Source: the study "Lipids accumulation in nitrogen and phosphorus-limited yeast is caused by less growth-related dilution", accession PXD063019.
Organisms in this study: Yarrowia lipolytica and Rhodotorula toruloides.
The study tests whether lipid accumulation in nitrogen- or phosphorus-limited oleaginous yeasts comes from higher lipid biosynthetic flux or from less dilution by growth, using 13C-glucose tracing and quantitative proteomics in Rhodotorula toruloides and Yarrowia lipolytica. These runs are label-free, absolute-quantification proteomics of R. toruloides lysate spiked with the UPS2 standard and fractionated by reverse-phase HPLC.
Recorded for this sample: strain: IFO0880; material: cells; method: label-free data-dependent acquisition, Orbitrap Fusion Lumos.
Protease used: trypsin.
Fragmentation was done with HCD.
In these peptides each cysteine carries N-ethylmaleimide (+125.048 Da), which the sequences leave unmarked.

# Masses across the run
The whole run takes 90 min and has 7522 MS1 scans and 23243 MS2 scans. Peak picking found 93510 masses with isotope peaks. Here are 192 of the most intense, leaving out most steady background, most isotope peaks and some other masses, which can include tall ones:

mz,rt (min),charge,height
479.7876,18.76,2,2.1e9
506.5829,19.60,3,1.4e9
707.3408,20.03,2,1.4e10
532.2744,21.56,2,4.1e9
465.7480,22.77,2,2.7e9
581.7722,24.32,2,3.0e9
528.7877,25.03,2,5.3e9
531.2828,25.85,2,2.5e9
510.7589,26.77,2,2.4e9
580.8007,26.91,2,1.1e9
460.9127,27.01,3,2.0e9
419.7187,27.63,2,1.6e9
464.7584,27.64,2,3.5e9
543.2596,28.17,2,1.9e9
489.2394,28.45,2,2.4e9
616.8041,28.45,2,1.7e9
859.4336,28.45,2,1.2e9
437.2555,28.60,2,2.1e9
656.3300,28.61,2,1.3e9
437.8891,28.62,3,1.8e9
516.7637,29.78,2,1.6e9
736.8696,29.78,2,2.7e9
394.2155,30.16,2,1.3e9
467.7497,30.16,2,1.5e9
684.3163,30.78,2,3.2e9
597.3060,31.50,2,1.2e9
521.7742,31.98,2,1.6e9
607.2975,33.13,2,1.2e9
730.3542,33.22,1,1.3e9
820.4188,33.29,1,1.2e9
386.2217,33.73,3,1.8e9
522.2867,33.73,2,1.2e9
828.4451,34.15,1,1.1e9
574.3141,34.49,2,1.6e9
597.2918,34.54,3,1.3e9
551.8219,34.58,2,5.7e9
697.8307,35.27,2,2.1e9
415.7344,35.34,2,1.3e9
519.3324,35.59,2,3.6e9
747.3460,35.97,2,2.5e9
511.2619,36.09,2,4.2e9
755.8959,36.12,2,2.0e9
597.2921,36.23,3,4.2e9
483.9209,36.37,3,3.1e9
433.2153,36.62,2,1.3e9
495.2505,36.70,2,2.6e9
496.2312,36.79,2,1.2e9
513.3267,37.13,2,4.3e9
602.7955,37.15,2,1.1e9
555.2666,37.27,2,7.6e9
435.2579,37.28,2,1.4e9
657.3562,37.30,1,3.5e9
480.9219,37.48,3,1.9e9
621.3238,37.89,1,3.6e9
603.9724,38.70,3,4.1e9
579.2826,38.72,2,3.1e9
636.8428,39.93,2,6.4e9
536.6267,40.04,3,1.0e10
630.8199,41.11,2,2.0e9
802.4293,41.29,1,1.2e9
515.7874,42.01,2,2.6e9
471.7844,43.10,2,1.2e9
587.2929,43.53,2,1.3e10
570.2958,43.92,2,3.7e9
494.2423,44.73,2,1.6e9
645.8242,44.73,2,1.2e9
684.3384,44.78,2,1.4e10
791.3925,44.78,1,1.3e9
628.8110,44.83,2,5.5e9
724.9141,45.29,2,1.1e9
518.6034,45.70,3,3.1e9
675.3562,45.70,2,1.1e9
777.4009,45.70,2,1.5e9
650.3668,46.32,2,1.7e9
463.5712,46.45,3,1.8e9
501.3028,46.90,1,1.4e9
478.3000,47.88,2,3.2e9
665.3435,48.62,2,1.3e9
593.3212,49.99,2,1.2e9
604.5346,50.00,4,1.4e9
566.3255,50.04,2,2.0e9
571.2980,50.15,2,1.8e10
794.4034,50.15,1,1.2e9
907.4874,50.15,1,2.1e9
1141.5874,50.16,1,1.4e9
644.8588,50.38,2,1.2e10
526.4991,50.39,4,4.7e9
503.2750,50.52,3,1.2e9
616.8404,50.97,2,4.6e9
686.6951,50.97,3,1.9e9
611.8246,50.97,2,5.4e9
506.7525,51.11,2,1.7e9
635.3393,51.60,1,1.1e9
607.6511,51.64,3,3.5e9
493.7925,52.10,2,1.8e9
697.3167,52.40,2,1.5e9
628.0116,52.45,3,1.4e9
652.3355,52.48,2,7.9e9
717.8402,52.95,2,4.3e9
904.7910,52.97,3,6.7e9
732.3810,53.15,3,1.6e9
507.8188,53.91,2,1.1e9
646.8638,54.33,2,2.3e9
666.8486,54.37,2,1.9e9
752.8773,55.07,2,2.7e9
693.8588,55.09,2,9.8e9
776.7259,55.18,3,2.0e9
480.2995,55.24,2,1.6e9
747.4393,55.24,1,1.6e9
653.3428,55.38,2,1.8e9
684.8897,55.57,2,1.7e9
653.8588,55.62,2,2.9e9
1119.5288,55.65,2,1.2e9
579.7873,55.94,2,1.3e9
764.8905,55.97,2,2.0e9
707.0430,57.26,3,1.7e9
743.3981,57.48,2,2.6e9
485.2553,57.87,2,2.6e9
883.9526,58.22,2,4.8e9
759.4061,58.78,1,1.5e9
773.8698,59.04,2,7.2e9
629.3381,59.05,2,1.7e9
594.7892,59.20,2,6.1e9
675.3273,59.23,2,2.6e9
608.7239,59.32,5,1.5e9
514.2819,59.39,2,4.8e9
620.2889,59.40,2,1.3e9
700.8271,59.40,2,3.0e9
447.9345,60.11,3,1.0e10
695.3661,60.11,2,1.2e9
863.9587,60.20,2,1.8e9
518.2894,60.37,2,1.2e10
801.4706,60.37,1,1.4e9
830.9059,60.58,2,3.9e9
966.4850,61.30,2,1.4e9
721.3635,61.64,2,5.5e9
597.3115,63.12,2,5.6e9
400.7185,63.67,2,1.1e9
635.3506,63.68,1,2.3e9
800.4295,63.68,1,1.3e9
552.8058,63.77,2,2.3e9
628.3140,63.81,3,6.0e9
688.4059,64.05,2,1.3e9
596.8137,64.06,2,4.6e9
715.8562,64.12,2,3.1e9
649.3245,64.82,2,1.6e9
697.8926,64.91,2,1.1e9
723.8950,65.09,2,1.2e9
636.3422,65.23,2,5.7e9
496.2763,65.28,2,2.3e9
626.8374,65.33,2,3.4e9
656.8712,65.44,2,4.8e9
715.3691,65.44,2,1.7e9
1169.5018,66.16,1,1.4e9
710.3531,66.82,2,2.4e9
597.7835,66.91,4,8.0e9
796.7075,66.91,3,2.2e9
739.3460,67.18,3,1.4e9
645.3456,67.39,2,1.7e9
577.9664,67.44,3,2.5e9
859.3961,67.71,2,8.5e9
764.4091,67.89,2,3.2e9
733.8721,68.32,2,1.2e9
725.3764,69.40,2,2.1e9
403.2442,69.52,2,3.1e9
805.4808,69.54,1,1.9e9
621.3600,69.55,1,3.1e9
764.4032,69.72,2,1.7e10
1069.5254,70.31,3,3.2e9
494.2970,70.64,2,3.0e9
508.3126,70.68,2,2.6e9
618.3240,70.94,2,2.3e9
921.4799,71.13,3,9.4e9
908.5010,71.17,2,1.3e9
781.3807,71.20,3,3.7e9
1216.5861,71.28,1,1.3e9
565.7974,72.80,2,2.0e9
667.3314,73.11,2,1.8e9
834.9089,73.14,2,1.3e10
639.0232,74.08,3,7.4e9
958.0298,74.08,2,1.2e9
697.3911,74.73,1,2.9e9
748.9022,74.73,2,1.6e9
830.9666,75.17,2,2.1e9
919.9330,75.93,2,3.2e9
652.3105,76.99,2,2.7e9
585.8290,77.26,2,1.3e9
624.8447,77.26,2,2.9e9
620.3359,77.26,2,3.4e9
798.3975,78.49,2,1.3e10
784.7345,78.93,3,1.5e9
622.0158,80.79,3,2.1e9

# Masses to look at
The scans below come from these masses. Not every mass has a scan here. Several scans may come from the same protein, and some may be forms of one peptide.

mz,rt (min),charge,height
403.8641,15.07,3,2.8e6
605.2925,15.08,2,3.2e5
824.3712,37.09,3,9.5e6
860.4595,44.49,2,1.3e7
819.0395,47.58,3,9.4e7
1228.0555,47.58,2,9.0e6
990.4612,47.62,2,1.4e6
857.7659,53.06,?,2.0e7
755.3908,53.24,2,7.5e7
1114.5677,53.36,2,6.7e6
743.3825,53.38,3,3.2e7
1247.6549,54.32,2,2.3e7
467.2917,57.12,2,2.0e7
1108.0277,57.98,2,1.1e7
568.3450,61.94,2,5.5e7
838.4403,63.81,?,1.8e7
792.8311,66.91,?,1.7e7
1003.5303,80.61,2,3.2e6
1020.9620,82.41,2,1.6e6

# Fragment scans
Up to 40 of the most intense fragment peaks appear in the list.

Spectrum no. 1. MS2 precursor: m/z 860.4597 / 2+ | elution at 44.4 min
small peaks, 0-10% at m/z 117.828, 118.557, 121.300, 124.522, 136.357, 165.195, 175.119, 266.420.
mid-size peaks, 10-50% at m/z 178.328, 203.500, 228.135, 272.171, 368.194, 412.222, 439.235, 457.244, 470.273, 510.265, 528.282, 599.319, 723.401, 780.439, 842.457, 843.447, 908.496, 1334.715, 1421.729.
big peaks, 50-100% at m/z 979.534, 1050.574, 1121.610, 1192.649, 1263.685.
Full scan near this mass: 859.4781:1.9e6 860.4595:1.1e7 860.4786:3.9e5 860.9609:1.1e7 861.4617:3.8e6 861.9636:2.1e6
Peptide call: LGGASAAAAAAQGGPVPTPR
Probability: 99%
Runners-up: none close
From: BY PROTMAP: gi|472584944|gb|EMS22519.1| Spt20 family protein [Rhodosporidium toruloides NP11] gi|647400921|emb|CDR46776.1| RHTO0S13e01574g1_1 [Rhodosporidium toruloides] (FGENESH: predicted gene_16.122, A0A0K3CRV2)
Peak assignments: 175.119 (y1), 228.135 (b3), 272.171 (y2), 368.194 (b5-H2O), 439.235 (b6-H2O), 457.244 (b6), 470.273 (y4), 510.265 (b7-H2O), 528.282 (b7), 599.319 (b8), 780.439 (y8), 908.496 (y9), 979.534 (y10), 1050.574 (y11), 1121.610 (y12), 1192.649 (y13), 1263.685 (y14), 1334.715 (y15)

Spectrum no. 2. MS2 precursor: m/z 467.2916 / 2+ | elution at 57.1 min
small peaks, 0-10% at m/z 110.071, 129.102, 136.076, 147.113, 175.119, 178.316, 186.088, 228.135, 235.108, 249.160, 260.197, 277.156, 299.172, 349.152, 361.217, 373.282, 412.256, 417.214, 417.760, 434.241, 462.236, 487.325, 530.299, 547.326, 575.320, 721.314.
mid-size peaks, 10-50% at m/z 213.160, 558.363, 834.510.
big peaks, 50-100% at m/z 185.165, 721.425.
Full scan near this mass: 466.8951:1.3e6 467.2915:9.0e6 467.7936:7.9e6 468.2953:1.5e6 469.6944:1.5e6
Peptide call: VLYANILK
Probability: 99%
Runners-up: none close
From: Aminomethyltransferase (Rt10032_c09g3886, A0A511KHL1)
Peak assignments: 129.102 (y1-H2O), 136.076 (Y immonium), 147.113 (y1), 185.165 (a2), 186.088 (internal-AN), 213.160 (b2), 228.135 (internal-NI), 235.108 (internal-YA), 249.160 (internal-LY-CO), 260.197 (y2), 277.156 (internal-LY), 299.172 (internal-ANI), 349.152 (internal-YAN), 361.217 (y6²⁺), 373.282 (y3), 412.256 (internal-ANIL), 417.760 (y7²⁺), 462.236 (internal-LYAN), 487.325 (y4), 558.363 (y5), 721.425 (y6), 834.510 (y7)

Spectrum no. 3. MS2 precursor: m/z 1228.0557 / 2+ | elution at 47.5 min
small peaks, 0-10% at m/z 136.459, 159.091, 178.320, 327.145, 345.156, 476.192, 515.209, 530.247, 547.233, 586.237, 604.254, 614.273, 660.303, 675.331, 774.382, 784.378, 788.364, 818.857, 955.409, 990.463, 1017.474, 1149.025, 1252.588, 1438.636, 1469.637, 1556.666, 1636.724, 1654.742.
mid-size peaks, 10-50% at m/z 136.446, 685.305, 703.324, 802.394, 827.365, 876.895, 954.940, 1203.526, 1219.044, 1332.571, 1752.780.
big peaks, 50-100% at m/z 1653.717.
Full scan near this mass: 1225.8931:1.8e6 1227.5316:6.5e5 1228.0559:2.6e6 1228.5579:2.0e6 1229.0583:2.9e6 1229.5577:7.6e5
Peptide call: ASWMAGVVPSHEGETQQGNANER
Probability: 99%
Runners-up: none close
From: Uncharacterized protein (FGENESH: predicted gene_5.562, A0A0K3CIV0)
Peak assignments: 159.091 (W immonium), 327.145 (b3-H2O), 345.156 (b3), 476.192 (b4), 547.233 (b5), 586.237 (b6-H2O), 604.254 (b6), 660.303 (y6), 675.331 (a7), 685.305 (b7-H2O), 703.324 (b7), 784.378 (b8-H2O), 788.364 (y7), 802.394 (b8), 818.857 (y15-NH3²⁺), 827.365 (y15²⁺), 876.895 (y16²⁺), 954.940 (y18²⁺), 990.463 (y19²⁺), 1017.474 (y9), 1149.025 (y21²⁺), 1203.526 (y11), 1219.044 (prec-H2O²⁺), 1252.588 (b12), 1332.571 (y12), 1438.636 (b14), 1469.637 (y13), 1556.666 (y14), 1653.717 (y15), 1752.780 (y16)

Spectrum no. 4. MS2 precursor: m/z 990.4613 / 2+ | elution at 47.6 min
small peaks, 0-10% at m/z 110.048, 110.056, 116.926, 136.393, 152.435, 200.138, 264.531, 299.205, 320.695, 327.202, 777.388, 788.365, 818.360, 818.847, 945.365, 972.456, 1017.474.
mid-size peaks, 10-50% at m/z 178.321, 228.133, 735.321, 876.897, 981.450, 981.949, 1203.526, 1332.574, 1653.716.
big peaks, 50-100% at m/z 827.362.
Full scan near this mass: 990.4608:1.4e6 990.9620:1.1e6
Compared with scan 3, the neutral mass is about 475.19 Da lighter. Recurring here: that scan's y7, y9, y11, y12, y15, y15²⁺ and y16²⁺. Moved by the same mass: that scan's b7 to 228.133 (b3 here), b8 to 327.202 (b4 here), b12 to 777.388 (b8 here).
Peptide call: AGVVPSHEGETQQGNANER
Probability: 90%
Runners-up: none close
From: Uncharacterized protein (FGENESH: predicted gene_5.562, A0A0K3CIV0)
Peak assignments: 200.138 (a3), 228.133 (b3), 299.205 (a4), 327.202 (b4), 735.321 (y13²⁺), 777.388 (b8), 788.365 (y7), 818.360 (y15-H2O²⁺), 818.847 (y15-NH3²⁺), 827.362 (y15²⁺), 876.897 (y16²⁺), 981.450 (prec-H2O²⁺), 981.949 (prec-NH3²⁺), 1017.474 (y9), 1203.526 (y11), 1332.574 (y12), 1653.716 (y15)

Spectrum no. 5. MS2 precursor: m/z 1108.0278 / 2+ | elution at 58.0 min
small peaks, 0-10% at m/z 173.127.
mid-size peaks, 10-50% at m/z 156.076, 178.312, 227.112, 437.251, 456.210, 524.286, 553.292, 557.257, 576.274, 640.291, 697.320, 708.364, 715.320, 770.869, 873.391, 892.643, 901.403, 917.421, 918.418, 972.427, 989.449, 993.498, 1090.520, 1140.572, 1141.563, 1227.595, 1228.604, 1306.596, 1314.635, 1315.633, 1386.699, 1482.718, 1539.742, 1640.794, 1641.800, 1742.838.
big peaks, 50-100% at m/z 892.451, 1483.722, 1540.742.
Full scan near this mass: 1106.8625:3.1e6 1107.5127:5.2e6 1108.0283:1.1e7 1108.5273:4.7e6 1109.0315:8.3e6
Peptide call: SISDATTGPASSFTPSPSSPIAH
Probability: 99%
Runners-up: none close
From: Uncharacterized protein (FGENESH: predicted gene_5.562, A0A0K3CIV0)
Peak assignments: 156.076 (y1), 173.127 (a2), 227.112 (y2), 437.251 (y4), 456.210 (b5-H2O), 524.286 (y5), 557.257 (b6-H2O), 708.364 (y7), 715.320 (b8-H2O), 892.451 (y9), 993.498 (y10), 1140.572 (y11), 1227.595 (y12), 1228.604 (y12 13C), 1314.635 (y13), 1315.633 (y13 13C), 1482.718 (y15), 1539.742 (y16), 1640.794 (y17)

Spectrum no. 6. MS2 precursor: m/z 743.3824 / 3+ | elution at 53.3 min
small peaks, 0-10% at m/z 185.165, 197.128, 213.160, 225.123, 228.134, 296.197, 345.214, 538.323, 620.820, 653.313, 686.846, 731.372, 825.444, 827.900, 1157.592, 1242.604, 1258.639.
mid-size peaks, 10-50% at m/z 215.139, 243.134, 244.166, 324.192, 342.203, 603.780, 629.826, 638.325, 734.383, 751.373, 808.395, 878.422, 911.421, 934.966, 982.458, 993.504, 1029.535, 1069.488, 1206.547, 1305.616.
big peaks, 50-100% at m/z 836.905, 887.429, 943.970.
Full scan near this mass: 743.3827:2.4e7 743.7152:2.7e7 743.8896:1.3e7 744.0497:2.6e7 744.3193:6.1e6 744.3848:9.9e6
Peptide call: ELVLTGNPVVHSAGTDTAYQR
Probability: 99%
Runners-up: none close
From: FGENESH: predicted gene_2.372 protein (FGENESH: predicted gene_2.372, A0A0K3C9N0)
Peak assignments: 185.165 (internal-LV-CO), 197.128 (internal-PV), 213.160 (internal-LV), 215.139 (a2), 225.123 (b2-H2O), 243.134 (b2), 296.197 (internal-PVV), 324.192 (b3-H2O), 342.203 (b3), 538.323 (b5-H2O), 603.780 (y11²⁺), 638.325 (y5), 653.313 (y12²⁺), 751.373 (y14²⁺), 808.395 (y15²⁺), 827.900 (y16-H2O²⁺), 836.905 (y16²⁺), 878.422 (y17-H2O²⁺), 887.429 (y17²⁺), 911.421 (y8), 934.966 (y18-H2O²⁺), 943.970 (y18²⁺), 982.458 (y9), 993.504 (y19²⁺), 1069.488 (y10), 1206.547 (y11), 1305.616 (y12)

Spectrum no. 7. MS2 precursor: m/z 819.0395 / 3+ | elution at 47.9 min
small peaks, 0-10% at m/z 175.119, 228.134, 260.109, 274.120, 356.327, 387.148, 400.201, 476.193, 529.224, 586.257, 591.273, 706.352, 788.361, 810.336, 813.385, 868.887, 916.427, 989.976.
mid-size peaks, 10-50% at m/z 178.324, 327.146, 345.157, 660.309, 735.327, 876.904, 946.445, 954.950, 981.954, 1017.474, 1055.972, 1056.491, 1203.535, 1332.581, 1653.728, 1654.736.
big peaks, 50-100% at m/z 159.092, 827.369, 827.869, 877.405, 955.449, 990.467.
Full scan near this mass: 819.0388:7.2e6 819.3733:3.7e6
Same neutral mass as scan 3, in a different charge state and at about the same time. Recurring here: that scan's y9, y11, y12, y15, y15²⁺, y16²⁺, y18²⁺ and y19²⁺.
Peptide call: ASWMAGVVPSHEGETQQGNANER
Probability: 99%
Runners-up: none close
From: Uncharacterized protein (FGENESH: predicted gene_5.562, A0A0K3CIV0)
Peak assignments: 159.092 (W immonium), 175.119 (y1), 228.134 (internal-AGV), 260.109 (internal-MAG), 274.120 (internal-SW), 327.146 (b3-H2O), 345.157 (b3), 400.201 (y3-H2O), 476.193 (b4), 529.224 (b5-H2O), 586.257 (y5-NH3), 660.309 (y6), 735.327 (y13²⁺), 788.361 (y7), 827.369 (y15²⁺), 827.869 (y15²⁺ 13C), 876.904 (y16²⁺), 877.405 (y16²⁺ 13C), 916.427 (y8), 946.445 (y18-NH3²⁺), 954.950 (y18²⁺), 955.449 (y18²⁺ 13C), 981.954 (y19-NH3²⁺), 990.467 (y19²⁺), 1017.474 (y9), 1203.535 (y11), 1332.581 (y12), 1653.728 (y15), 1654.736 (y15 13C)

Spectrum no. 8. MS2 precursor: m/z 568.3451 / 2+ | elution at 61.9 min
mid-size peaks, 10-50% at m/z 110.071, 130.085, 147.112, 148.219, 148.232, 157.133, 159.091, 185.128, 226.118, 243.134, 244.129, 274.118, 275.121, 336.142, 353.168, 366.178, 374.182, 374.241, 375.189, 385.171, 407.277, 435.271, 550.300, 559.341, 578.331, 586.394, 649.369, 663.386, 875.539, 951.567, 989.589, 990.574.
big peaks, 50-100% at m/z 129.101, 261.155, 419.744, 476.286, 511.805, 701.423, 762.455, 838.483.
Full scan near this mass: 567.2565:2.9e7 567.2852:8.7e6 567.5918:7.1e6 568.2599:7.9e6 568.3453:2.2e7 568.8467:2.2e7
Peptide call: IALHDLVLNK
Probability: 99%
Runners-up: none close
From: RHTO0S26e00892g1_1 (RHTO0S_26e00892g, A0A061BHF4)
Peak assignments: 110.071 (H immonium), 129.101 (y1-H2O), 130.085 (y1-NH3), 147.112 (y1), 157.133 (a2), 185.128 (b2), 244.129 (y2-NH3), 261.155 (y2), 366.178 (internal-LHD), 374.241 (y3), 407.277 (a4), 419.744 (y7²⁺), 435.271 (b4), 476.286 (y8²⁺), 511.805 (y9²⁺), 550.300 (b5), 559.341 (prec-H2O²⁺), 586.394 (y5), 663.386 (b6), 701.423 (y6), 762.455 (b7), 838.483 (y7), 875.539 (b8), 951.567 (y8), 989.589 (b9)

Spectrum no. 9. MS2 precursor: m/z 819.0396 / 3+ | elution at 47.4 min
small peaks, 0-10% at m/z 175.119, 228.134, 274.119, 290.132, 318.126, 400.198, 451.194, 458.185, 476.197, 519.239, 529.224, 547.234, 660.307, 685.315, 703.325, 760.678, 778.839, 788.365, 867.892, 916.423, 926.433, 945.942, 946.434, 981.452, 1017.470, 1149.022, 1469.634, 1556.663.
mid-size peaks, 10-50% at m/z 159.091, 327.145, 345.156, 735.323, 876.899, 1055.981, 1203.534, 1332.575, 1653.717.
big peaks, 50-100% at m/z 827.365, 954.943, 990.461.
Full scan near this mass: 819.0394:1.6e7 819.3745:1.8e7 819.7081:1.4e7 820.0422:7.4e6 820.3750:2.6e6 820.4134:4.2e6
The same neutral mass as scan 3, at another charge and at about the same time. Recurring here: that scan's y13, y14, y15, y15²⁺, y16²⁺, y18²⁺, y19²⁺ and y21²⁺.
Peptide call: ASWMAGVVPSHEGETQQGNANER
Probability: 99%
Runners-up: none close
From: Uncharacterized protein (FGENESH: predicted gene_5.562, A0A0K3CIV0)
Peak assignments: 159.091 (W immonium), 175.119 (y1), 228.134 (internal-AGV), 274.119 (internal-SW), 290.132 (internal-WM-CO), 318.126 (internal-WM), 327.145 (b3-H2O), 345.156 (b3), 400.198 (y3-H2O), 451.194 (internal-PSHE), 458.185 (b4-H2O), 476.197 (b4), 519.239 (a5), 529.224 (b5-H2O), 547.234 (b5), 660.307 (y6), 685.315 (b7-H2O), 703.325 (b7), 735.323 (y13²⁺), 778.839 (y14²⁺), 788.365 (y7), 827.365 (y15²⁺), 867.892 (y16-H2O²⁺), 876.899 (y16²⁺), 916.423 (y8), 926.433 (y17²⁺), 945.942 (y18-H2O²⁺), 946.434 (y18-NH3²⁺), 954.943 (y18²⁺), 981.452 (y19-H2O²⁺), 990.461 (y19²⁺), 1017.470 (y9), 1055.981 (y20²⁺), 1149.022 (y21²⁺), 1203.534 (y11), 1332.575 (y12), 1469.634 (y13), 1556.663 (y14), 1653.717 (y15)

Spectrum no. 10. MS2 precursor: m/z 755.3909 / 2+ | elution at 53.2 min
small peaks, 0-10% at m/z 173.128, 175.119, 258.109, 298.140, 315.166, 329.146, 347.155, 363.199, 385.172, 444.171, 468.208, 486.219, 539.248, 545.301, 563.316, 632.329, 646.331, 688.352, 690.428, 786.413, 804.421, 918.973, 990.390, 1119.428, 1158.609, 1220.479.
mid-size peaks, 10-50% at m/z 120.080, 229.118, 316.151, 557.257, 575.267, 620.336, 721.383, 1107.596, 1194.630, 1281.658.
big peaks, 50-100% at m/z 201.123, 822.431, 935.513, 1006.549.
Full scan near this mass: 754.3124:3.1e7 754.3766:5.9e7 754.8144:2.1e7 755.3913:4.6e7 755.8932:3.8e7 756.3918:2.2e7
Peptide call: DISSTALTTGSLSTR
Probability: 99%
Runners-up: none close
From: RHTO0S26e00892g1_1 (RHTO0S_26e00892g, A0A061BHF4)
Peak assignments: 175.119 (y1), 201.123 (a2), 229.118 (b2), 298.140 (b3-H2O), 316.151 (b3), 347.155 (internal-SSTA), 363.199 (y3), 385.172 (b4-H2O), 486.219 (b5-H2O), 545.301 (y5-H2O), 557.257 (b6-H2O), 563.316 (y5), 575.267 (b6), 620.336 (y6), 632.329 (y13-H2O²⁺), 688.352 (b7), 721.383 (y7), 804.421 (y8-H2O), 822.431 (y8), 935.513 (y9), 1006.549 (y10), 1107.596 (y11), 1194.630 (y12), 1281.658 (y13)

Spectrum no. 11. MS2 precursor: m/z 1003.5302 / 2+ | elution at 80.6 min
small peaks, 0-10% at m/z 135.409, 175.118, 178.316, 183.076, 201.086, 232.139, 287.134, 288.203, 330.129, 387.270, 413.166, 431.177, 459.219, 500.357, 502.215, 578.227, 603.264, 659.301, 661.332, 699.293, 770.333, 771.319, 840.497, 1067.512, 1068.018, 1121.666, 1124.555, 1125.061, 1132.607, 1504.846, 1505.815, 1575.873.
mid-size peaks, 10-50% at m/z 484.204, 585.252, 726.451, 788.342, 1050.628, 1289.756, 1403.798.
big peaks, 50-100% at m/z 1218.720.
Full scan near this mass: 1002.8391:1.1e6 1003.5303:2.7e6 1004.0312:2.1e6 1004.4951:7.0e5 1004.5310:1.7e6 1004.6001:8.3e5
Peptide call: (ac)-SAETATNAPAPLNPELVIR
Probability: 99%
Runners-up: none close
From: FGENESH: predicted gene_4.13 protein (FGENESH: predicted gene_4.13, A0A0K3CGT2)
Peak assignments: 175.118 (y1), 183.076 (b2-H2O), 201.086 (b2), 287.134 (internal-ATN), 288.203 (y2), 330.129 (b3), 387.270 (y3), 413.166 (b4-H2O), 431.177 (b4), 484.204 (b5-H2O), 500.357 (y4), 502.215 (b5), 585.252 (b6-H2O), 603.264 (b6), 699.293 (b7-H2O), 726.451 (y6), 770.333 (b8-H2O), 771.319 (b8-NH3), 788.342 (b8), 840.497 (y7), 1050.628 (y9), 1121.666 (y10), 1218.720 (y11), 1289.756 (y12), 1403.798 (y13), 1504.846 (y14), 1575.873 (y15)

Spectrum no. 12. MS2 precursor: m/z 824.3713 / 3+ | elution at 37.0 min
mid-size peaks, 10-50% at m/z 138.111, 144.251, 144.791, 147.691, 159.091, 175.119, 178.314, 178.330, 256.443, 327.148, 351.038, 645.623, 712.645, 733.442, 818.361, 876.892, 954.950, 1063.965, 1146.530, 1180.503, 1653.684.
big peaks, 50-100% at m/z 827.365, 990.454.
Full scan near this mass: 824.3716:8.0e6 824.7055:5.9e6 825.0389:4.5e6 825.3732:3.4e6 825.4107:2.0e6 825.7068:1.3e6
Against scan 9, this peptide measures about 16.00 Da heavier. The peaks in common include that scan's y1, y15²⁺, y16²⁺, y18²⁺ and y19²⁺. Moved by the same mass, divided by the ion's charge: that scan's y20²⁺ to 1063.965.
Peptide call: ASWM(ox)AGVVPSHEGETQQGNANER
Probability: 90%
Runners-up: none close
From: Uncharacterized protein (FGENESH: predicted gene_5.562, A0A0K3CIV0)
Peak assignments: 159.091 (W immonium), 175.119 (y1), 327.148 (b3-H2O), 818.361 (prec-H2O³⁺), 827.365 (y15²⁺), 876.892 (y16²⁺), 954.950 (y18²⁺), 990.454 (y19²⁺), 1063.965 (y20²⁺), 1146.530 (y10)

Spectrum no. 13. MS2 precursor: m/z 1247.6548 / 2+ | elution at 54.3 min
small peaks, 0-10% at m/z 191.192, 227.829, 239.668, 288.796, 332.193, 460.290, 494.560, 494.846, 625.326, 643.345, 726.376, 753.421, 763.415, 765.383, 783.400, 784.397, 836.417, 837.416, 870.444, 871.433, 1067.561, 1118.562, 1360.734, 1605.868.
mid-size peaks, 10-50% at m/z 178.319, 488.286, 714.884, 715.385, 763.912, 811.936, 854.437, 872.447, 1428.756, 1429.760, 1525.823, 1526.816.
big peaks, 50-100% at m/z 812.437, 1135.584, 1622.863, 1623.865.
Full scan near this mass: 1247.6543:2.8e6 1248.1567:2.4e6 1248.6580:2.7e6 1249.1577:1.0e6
Peptide call: TNLTAAATGAPPPPVPPAPAANANGGAK
Probability: 90%
Runners-up: none close
From: Regulator of Vps4 activity in the MVB pathway-domain containing protein (FGENESH: predicted gene_1.673, A0A0K3C885)
Peak assignments: 332.193 (y4), 488.286 (internal-PPPPV), 625.326 (b7-H2O), 643.345 (b7), 714.884 (y16²⁺), 715.385 (y16²⁺ 13C), 726.376 (b8-H2O), 763.415 (y17²⁺), 783.400 (b9-H2O), 811.936 (y18²⁺), 854.437 (b10-H2O), 870.444 (y10), 872.447 (b10), 1118.562 (y13-NH3), 1135.584 (y13), 1428.756 (y16), 1429.760 (y16 13C), 1525.823 (y17), 1526.816 (y17 13C), 1622.863 (y18), 1623.865 (y18 13C)

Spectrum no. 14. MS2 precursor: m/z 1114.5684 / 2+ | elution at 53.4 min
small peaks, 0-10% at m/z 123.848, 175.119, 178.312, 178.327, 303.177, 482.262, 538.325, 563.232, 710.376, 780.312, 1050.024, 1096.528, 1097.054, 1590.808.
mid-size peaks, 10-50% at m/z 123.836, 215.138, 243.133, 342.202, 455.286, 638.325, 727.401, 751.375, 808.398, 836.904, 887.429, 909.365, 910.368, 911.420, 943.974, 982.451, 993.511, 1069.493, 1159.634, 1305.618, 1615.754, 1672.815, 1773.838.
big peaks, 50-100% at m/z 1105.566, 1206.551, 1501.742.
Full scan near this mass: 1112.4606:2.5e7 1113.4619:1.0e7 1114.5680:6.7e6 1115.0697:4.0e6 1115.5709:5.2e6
Same neutral mass as scan 6, at another charge and at about the same time. Recurring here: that scan's y11, y12, y14²⁺, y15²⁺, y16²⁺, y17²⁺, y18²⁺ and y19²⁺.
Peptide call: ELVLTGNPVVHSAGTDTAYQR
Probability: 99%
Runners-up: none close
From: FGENESH: predicted gene_2.372 protein (FGENESH: predicted gene_2.372, A0A0K3C9N0)
Peak assignments: 175.119 (y1), 215.138 (a2), 243.133 (b2), 303.177 (y2), 342.202 (b3), 455.286 (b4), 538.325 (b5-H2O), 638.325 (y5), 710.376 (b7-NH3), 727.401 (b7), 751.375 (y14²⁺), 808.398 (y15²⁺), 836.904 (y16²⁺), 887.429 (y17²⁺), 911.420 (y8), 943.974 (y18²⁺), 982.451 (y9), 993.511 (y19²⁺), 1069.493 (y10), 1105.566 (prec-H2O²⁺), 1159.634 (b11), 1206.551 (y11), 1305.618 (y12), 1501.742 (y14), 1590.808 (b16), 1672.815 (y16), 1773.838 (y17)

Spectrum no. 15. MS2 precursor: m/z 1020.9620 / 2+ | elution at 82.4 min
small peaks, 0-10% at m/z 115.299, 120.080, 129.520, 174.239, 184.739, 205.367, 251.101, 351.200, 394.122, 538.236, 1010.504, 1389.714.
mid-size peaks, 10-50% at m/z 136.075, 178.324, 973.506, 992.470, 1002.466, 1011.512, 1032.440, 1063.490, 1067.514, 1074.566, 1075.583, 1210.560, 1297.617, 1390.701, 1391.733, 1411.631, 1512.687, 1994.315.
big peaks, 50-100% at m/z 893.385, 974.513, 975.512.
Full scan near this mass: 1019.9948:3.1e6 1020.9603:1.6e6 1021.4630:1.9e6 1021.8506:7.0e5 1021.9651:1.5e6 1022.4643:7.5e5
Peptide call: GGWEVTNSFAVPFEEDEK
Probability: 90%
Runners-up: none close
From: RHTO0S26e00892g1_1 (RHTO0S_26e00892g, A0A061BHF4)
Peak assignments: 120.080 (F immonium), 893.385 (y7), 992.470 (y8), 1032.440 (b10-NH3), 1063.490 (y9), 1210.560 (y10), 1411.631 (y12), 1512.687 (y13)

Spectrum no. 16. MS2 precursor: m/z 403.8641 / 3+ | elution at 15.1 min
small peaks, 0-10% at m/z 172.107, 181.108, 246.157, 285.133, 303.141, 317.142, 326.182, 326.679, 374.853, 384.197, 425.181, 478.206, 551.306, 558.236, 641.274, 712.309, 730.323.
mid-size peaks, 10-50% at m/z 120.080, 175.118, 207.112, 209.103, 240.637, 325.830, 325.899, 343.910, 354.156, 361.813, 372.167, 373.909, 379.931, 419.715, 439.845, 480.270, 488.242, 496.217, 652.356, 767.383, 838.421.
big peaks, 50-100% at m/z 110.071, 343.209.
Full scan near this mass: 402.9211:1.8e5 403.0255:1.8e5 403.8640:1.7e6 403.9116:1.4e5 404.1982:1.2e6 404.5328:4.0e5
Peptide call: SFHADTAHPAR
Probability: 99%
Runners-up: none close
From: FGENESH: predicted gene_2.372 protein (FGENESH: predicted gene_2.372, A0A0K3C9N0)
Peak assignments: 110.071 (H immonium), 120.080 (F immonium), 172.107 (y3²⁺), 175.118 (y1), 181.108 (internal-HA-CO), 207.112 (a2), 209.103 (internal-HA), 240.637 (y4²⁺), 246.157 (y2), 285.133 (internal-FH), 325.830 (y9³⁺), 326.182 (y3-NH3), 326.679 (y6²⁺), 343.209 (y3), 354.156 (b3-H2O), 372.167 (b3), 374.853 (y10³⁺), 384.197 (y7²⁺), 419.715 (y8²⁺), 425.181 (b8-H2O²⁺), 480.270 (y4), 488.242 (y9²⁺), 551.306 (y5), 558.236 (b5), 641.274 (b6-H2O), 652.356 (y6), 712.309 (b7-H2O), 730.323 (b7), 767.383 (y7), 838.421 (y8)

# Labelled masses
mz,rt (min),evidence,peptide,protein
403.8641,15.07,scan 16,SFHADTAHPAR,FGENESH: predicted gene_2.372 protein (A0A0K3C9N0)
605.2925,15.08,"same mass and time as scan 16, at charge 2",SFHADTAHPAR,FGENESH: predicted gene_2.372 protein (A0A0K3C9N0)
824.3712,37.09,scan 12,ASWM(ox)AGVVPSHEGETQQGNANER,Uncharacterized protein (A0A0K3CIV0)
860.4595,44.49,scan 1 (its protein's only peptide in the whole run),LGGASAAAAAAQGGPVPTPR,BY PROTMAP: gi|472584944|gb|EMS22519.1| Spt20 family protein [Rhodosporidium toruloides NP11] gi|647400921|emb|CDR46776.1| RHTO0S13e01574g1_1 [Rhodosporidium toruloides] (A0A0K3CRV2) (rests on one peptide)
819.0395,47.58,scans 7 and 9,ASWMAGVVPSHEGETQQGNANER,Uncharacterized protein (A0A0K3CIV0)
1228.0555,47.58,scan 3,ASWMAGVVPSHEGETQQGNANER,Uncharacterized protein (A0A0K3CIV0)
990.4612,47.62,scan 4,AGVVPSHEGETQQGNANER,Uncharacterized protein (A0A0K3CIV0)
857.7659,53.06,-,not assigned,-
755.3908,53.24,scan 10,DISSTALTTGSLSTR,RHTO0S26e00892g1_1 (A0A061BHF4)
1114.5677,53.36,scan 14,ELVLTGNPVVHSAGTDTAYQR,FGENESH: predicted gene_2.372 protein (A0A0K3C9N0)
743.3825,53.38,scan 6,ELVLTGNPVVHSAGTDTAYQR,FGENESH: predicted gene_2.372 protein (A0A0K3C9N0)
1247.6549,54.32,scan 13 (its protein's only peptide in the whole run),TNLTAAATGAPPPPVPPAPAANANGGAK,Regulator of Vps4 activity in the MVB pathway-domain containing protein (A0A0K3C885) (rests on one peptide)
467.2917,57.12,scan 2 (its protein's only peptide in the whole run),VLYANILK,Aminomethyltransferase (A0A511KHL1) (rests on one peptide)
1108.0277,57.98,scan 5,SISDATTGPASSFTPSPSSPIAH,Uncharacterized protein (A0A0K3CIV0)
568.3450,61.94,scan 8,IALHDLVLNK,RHTO0S26e00892g1_1 (A0A061BHF4)
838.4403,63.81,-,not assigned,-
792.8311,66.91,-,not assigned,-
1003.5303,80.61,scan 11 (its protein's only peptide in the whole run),(ac)-SAETATNAPAPLNPELVIR,FGENESH: predicted gene_4.13 protein (A0A0K3CGT2) (rests on one peptide)
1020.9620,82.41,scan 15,GGWEVTNSFAVPFEEDEK,RHTO0S26e00892g1_1 (A0A061BHF4)

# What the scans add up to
- Scans 3, 4, 5, 7, 9 and 12: 3 peptides of Uncharacterized protein (FGENESH: predicted gene_5.562, A0A0K3CIV0). These scans cover residues 2-24 and 79-101 of its 213 residues.
- Scans 6, 14 and 16: 2 peptides of FGENESH: predicted gene_2.372 protein (FGENESH: predicted gene_2.372, A0A0K3C9N0). These scans cover residues 250-270 and 373-383 of its 1687 residues.
- Scans 8, 10 and 15: 3 peptides of RHTO0S26e00892g1_1 (RHTO0S_26e00892g, A0A061BHF4). These scans cover residues 53-70, 191-205 and 305-314 of its 370 residues.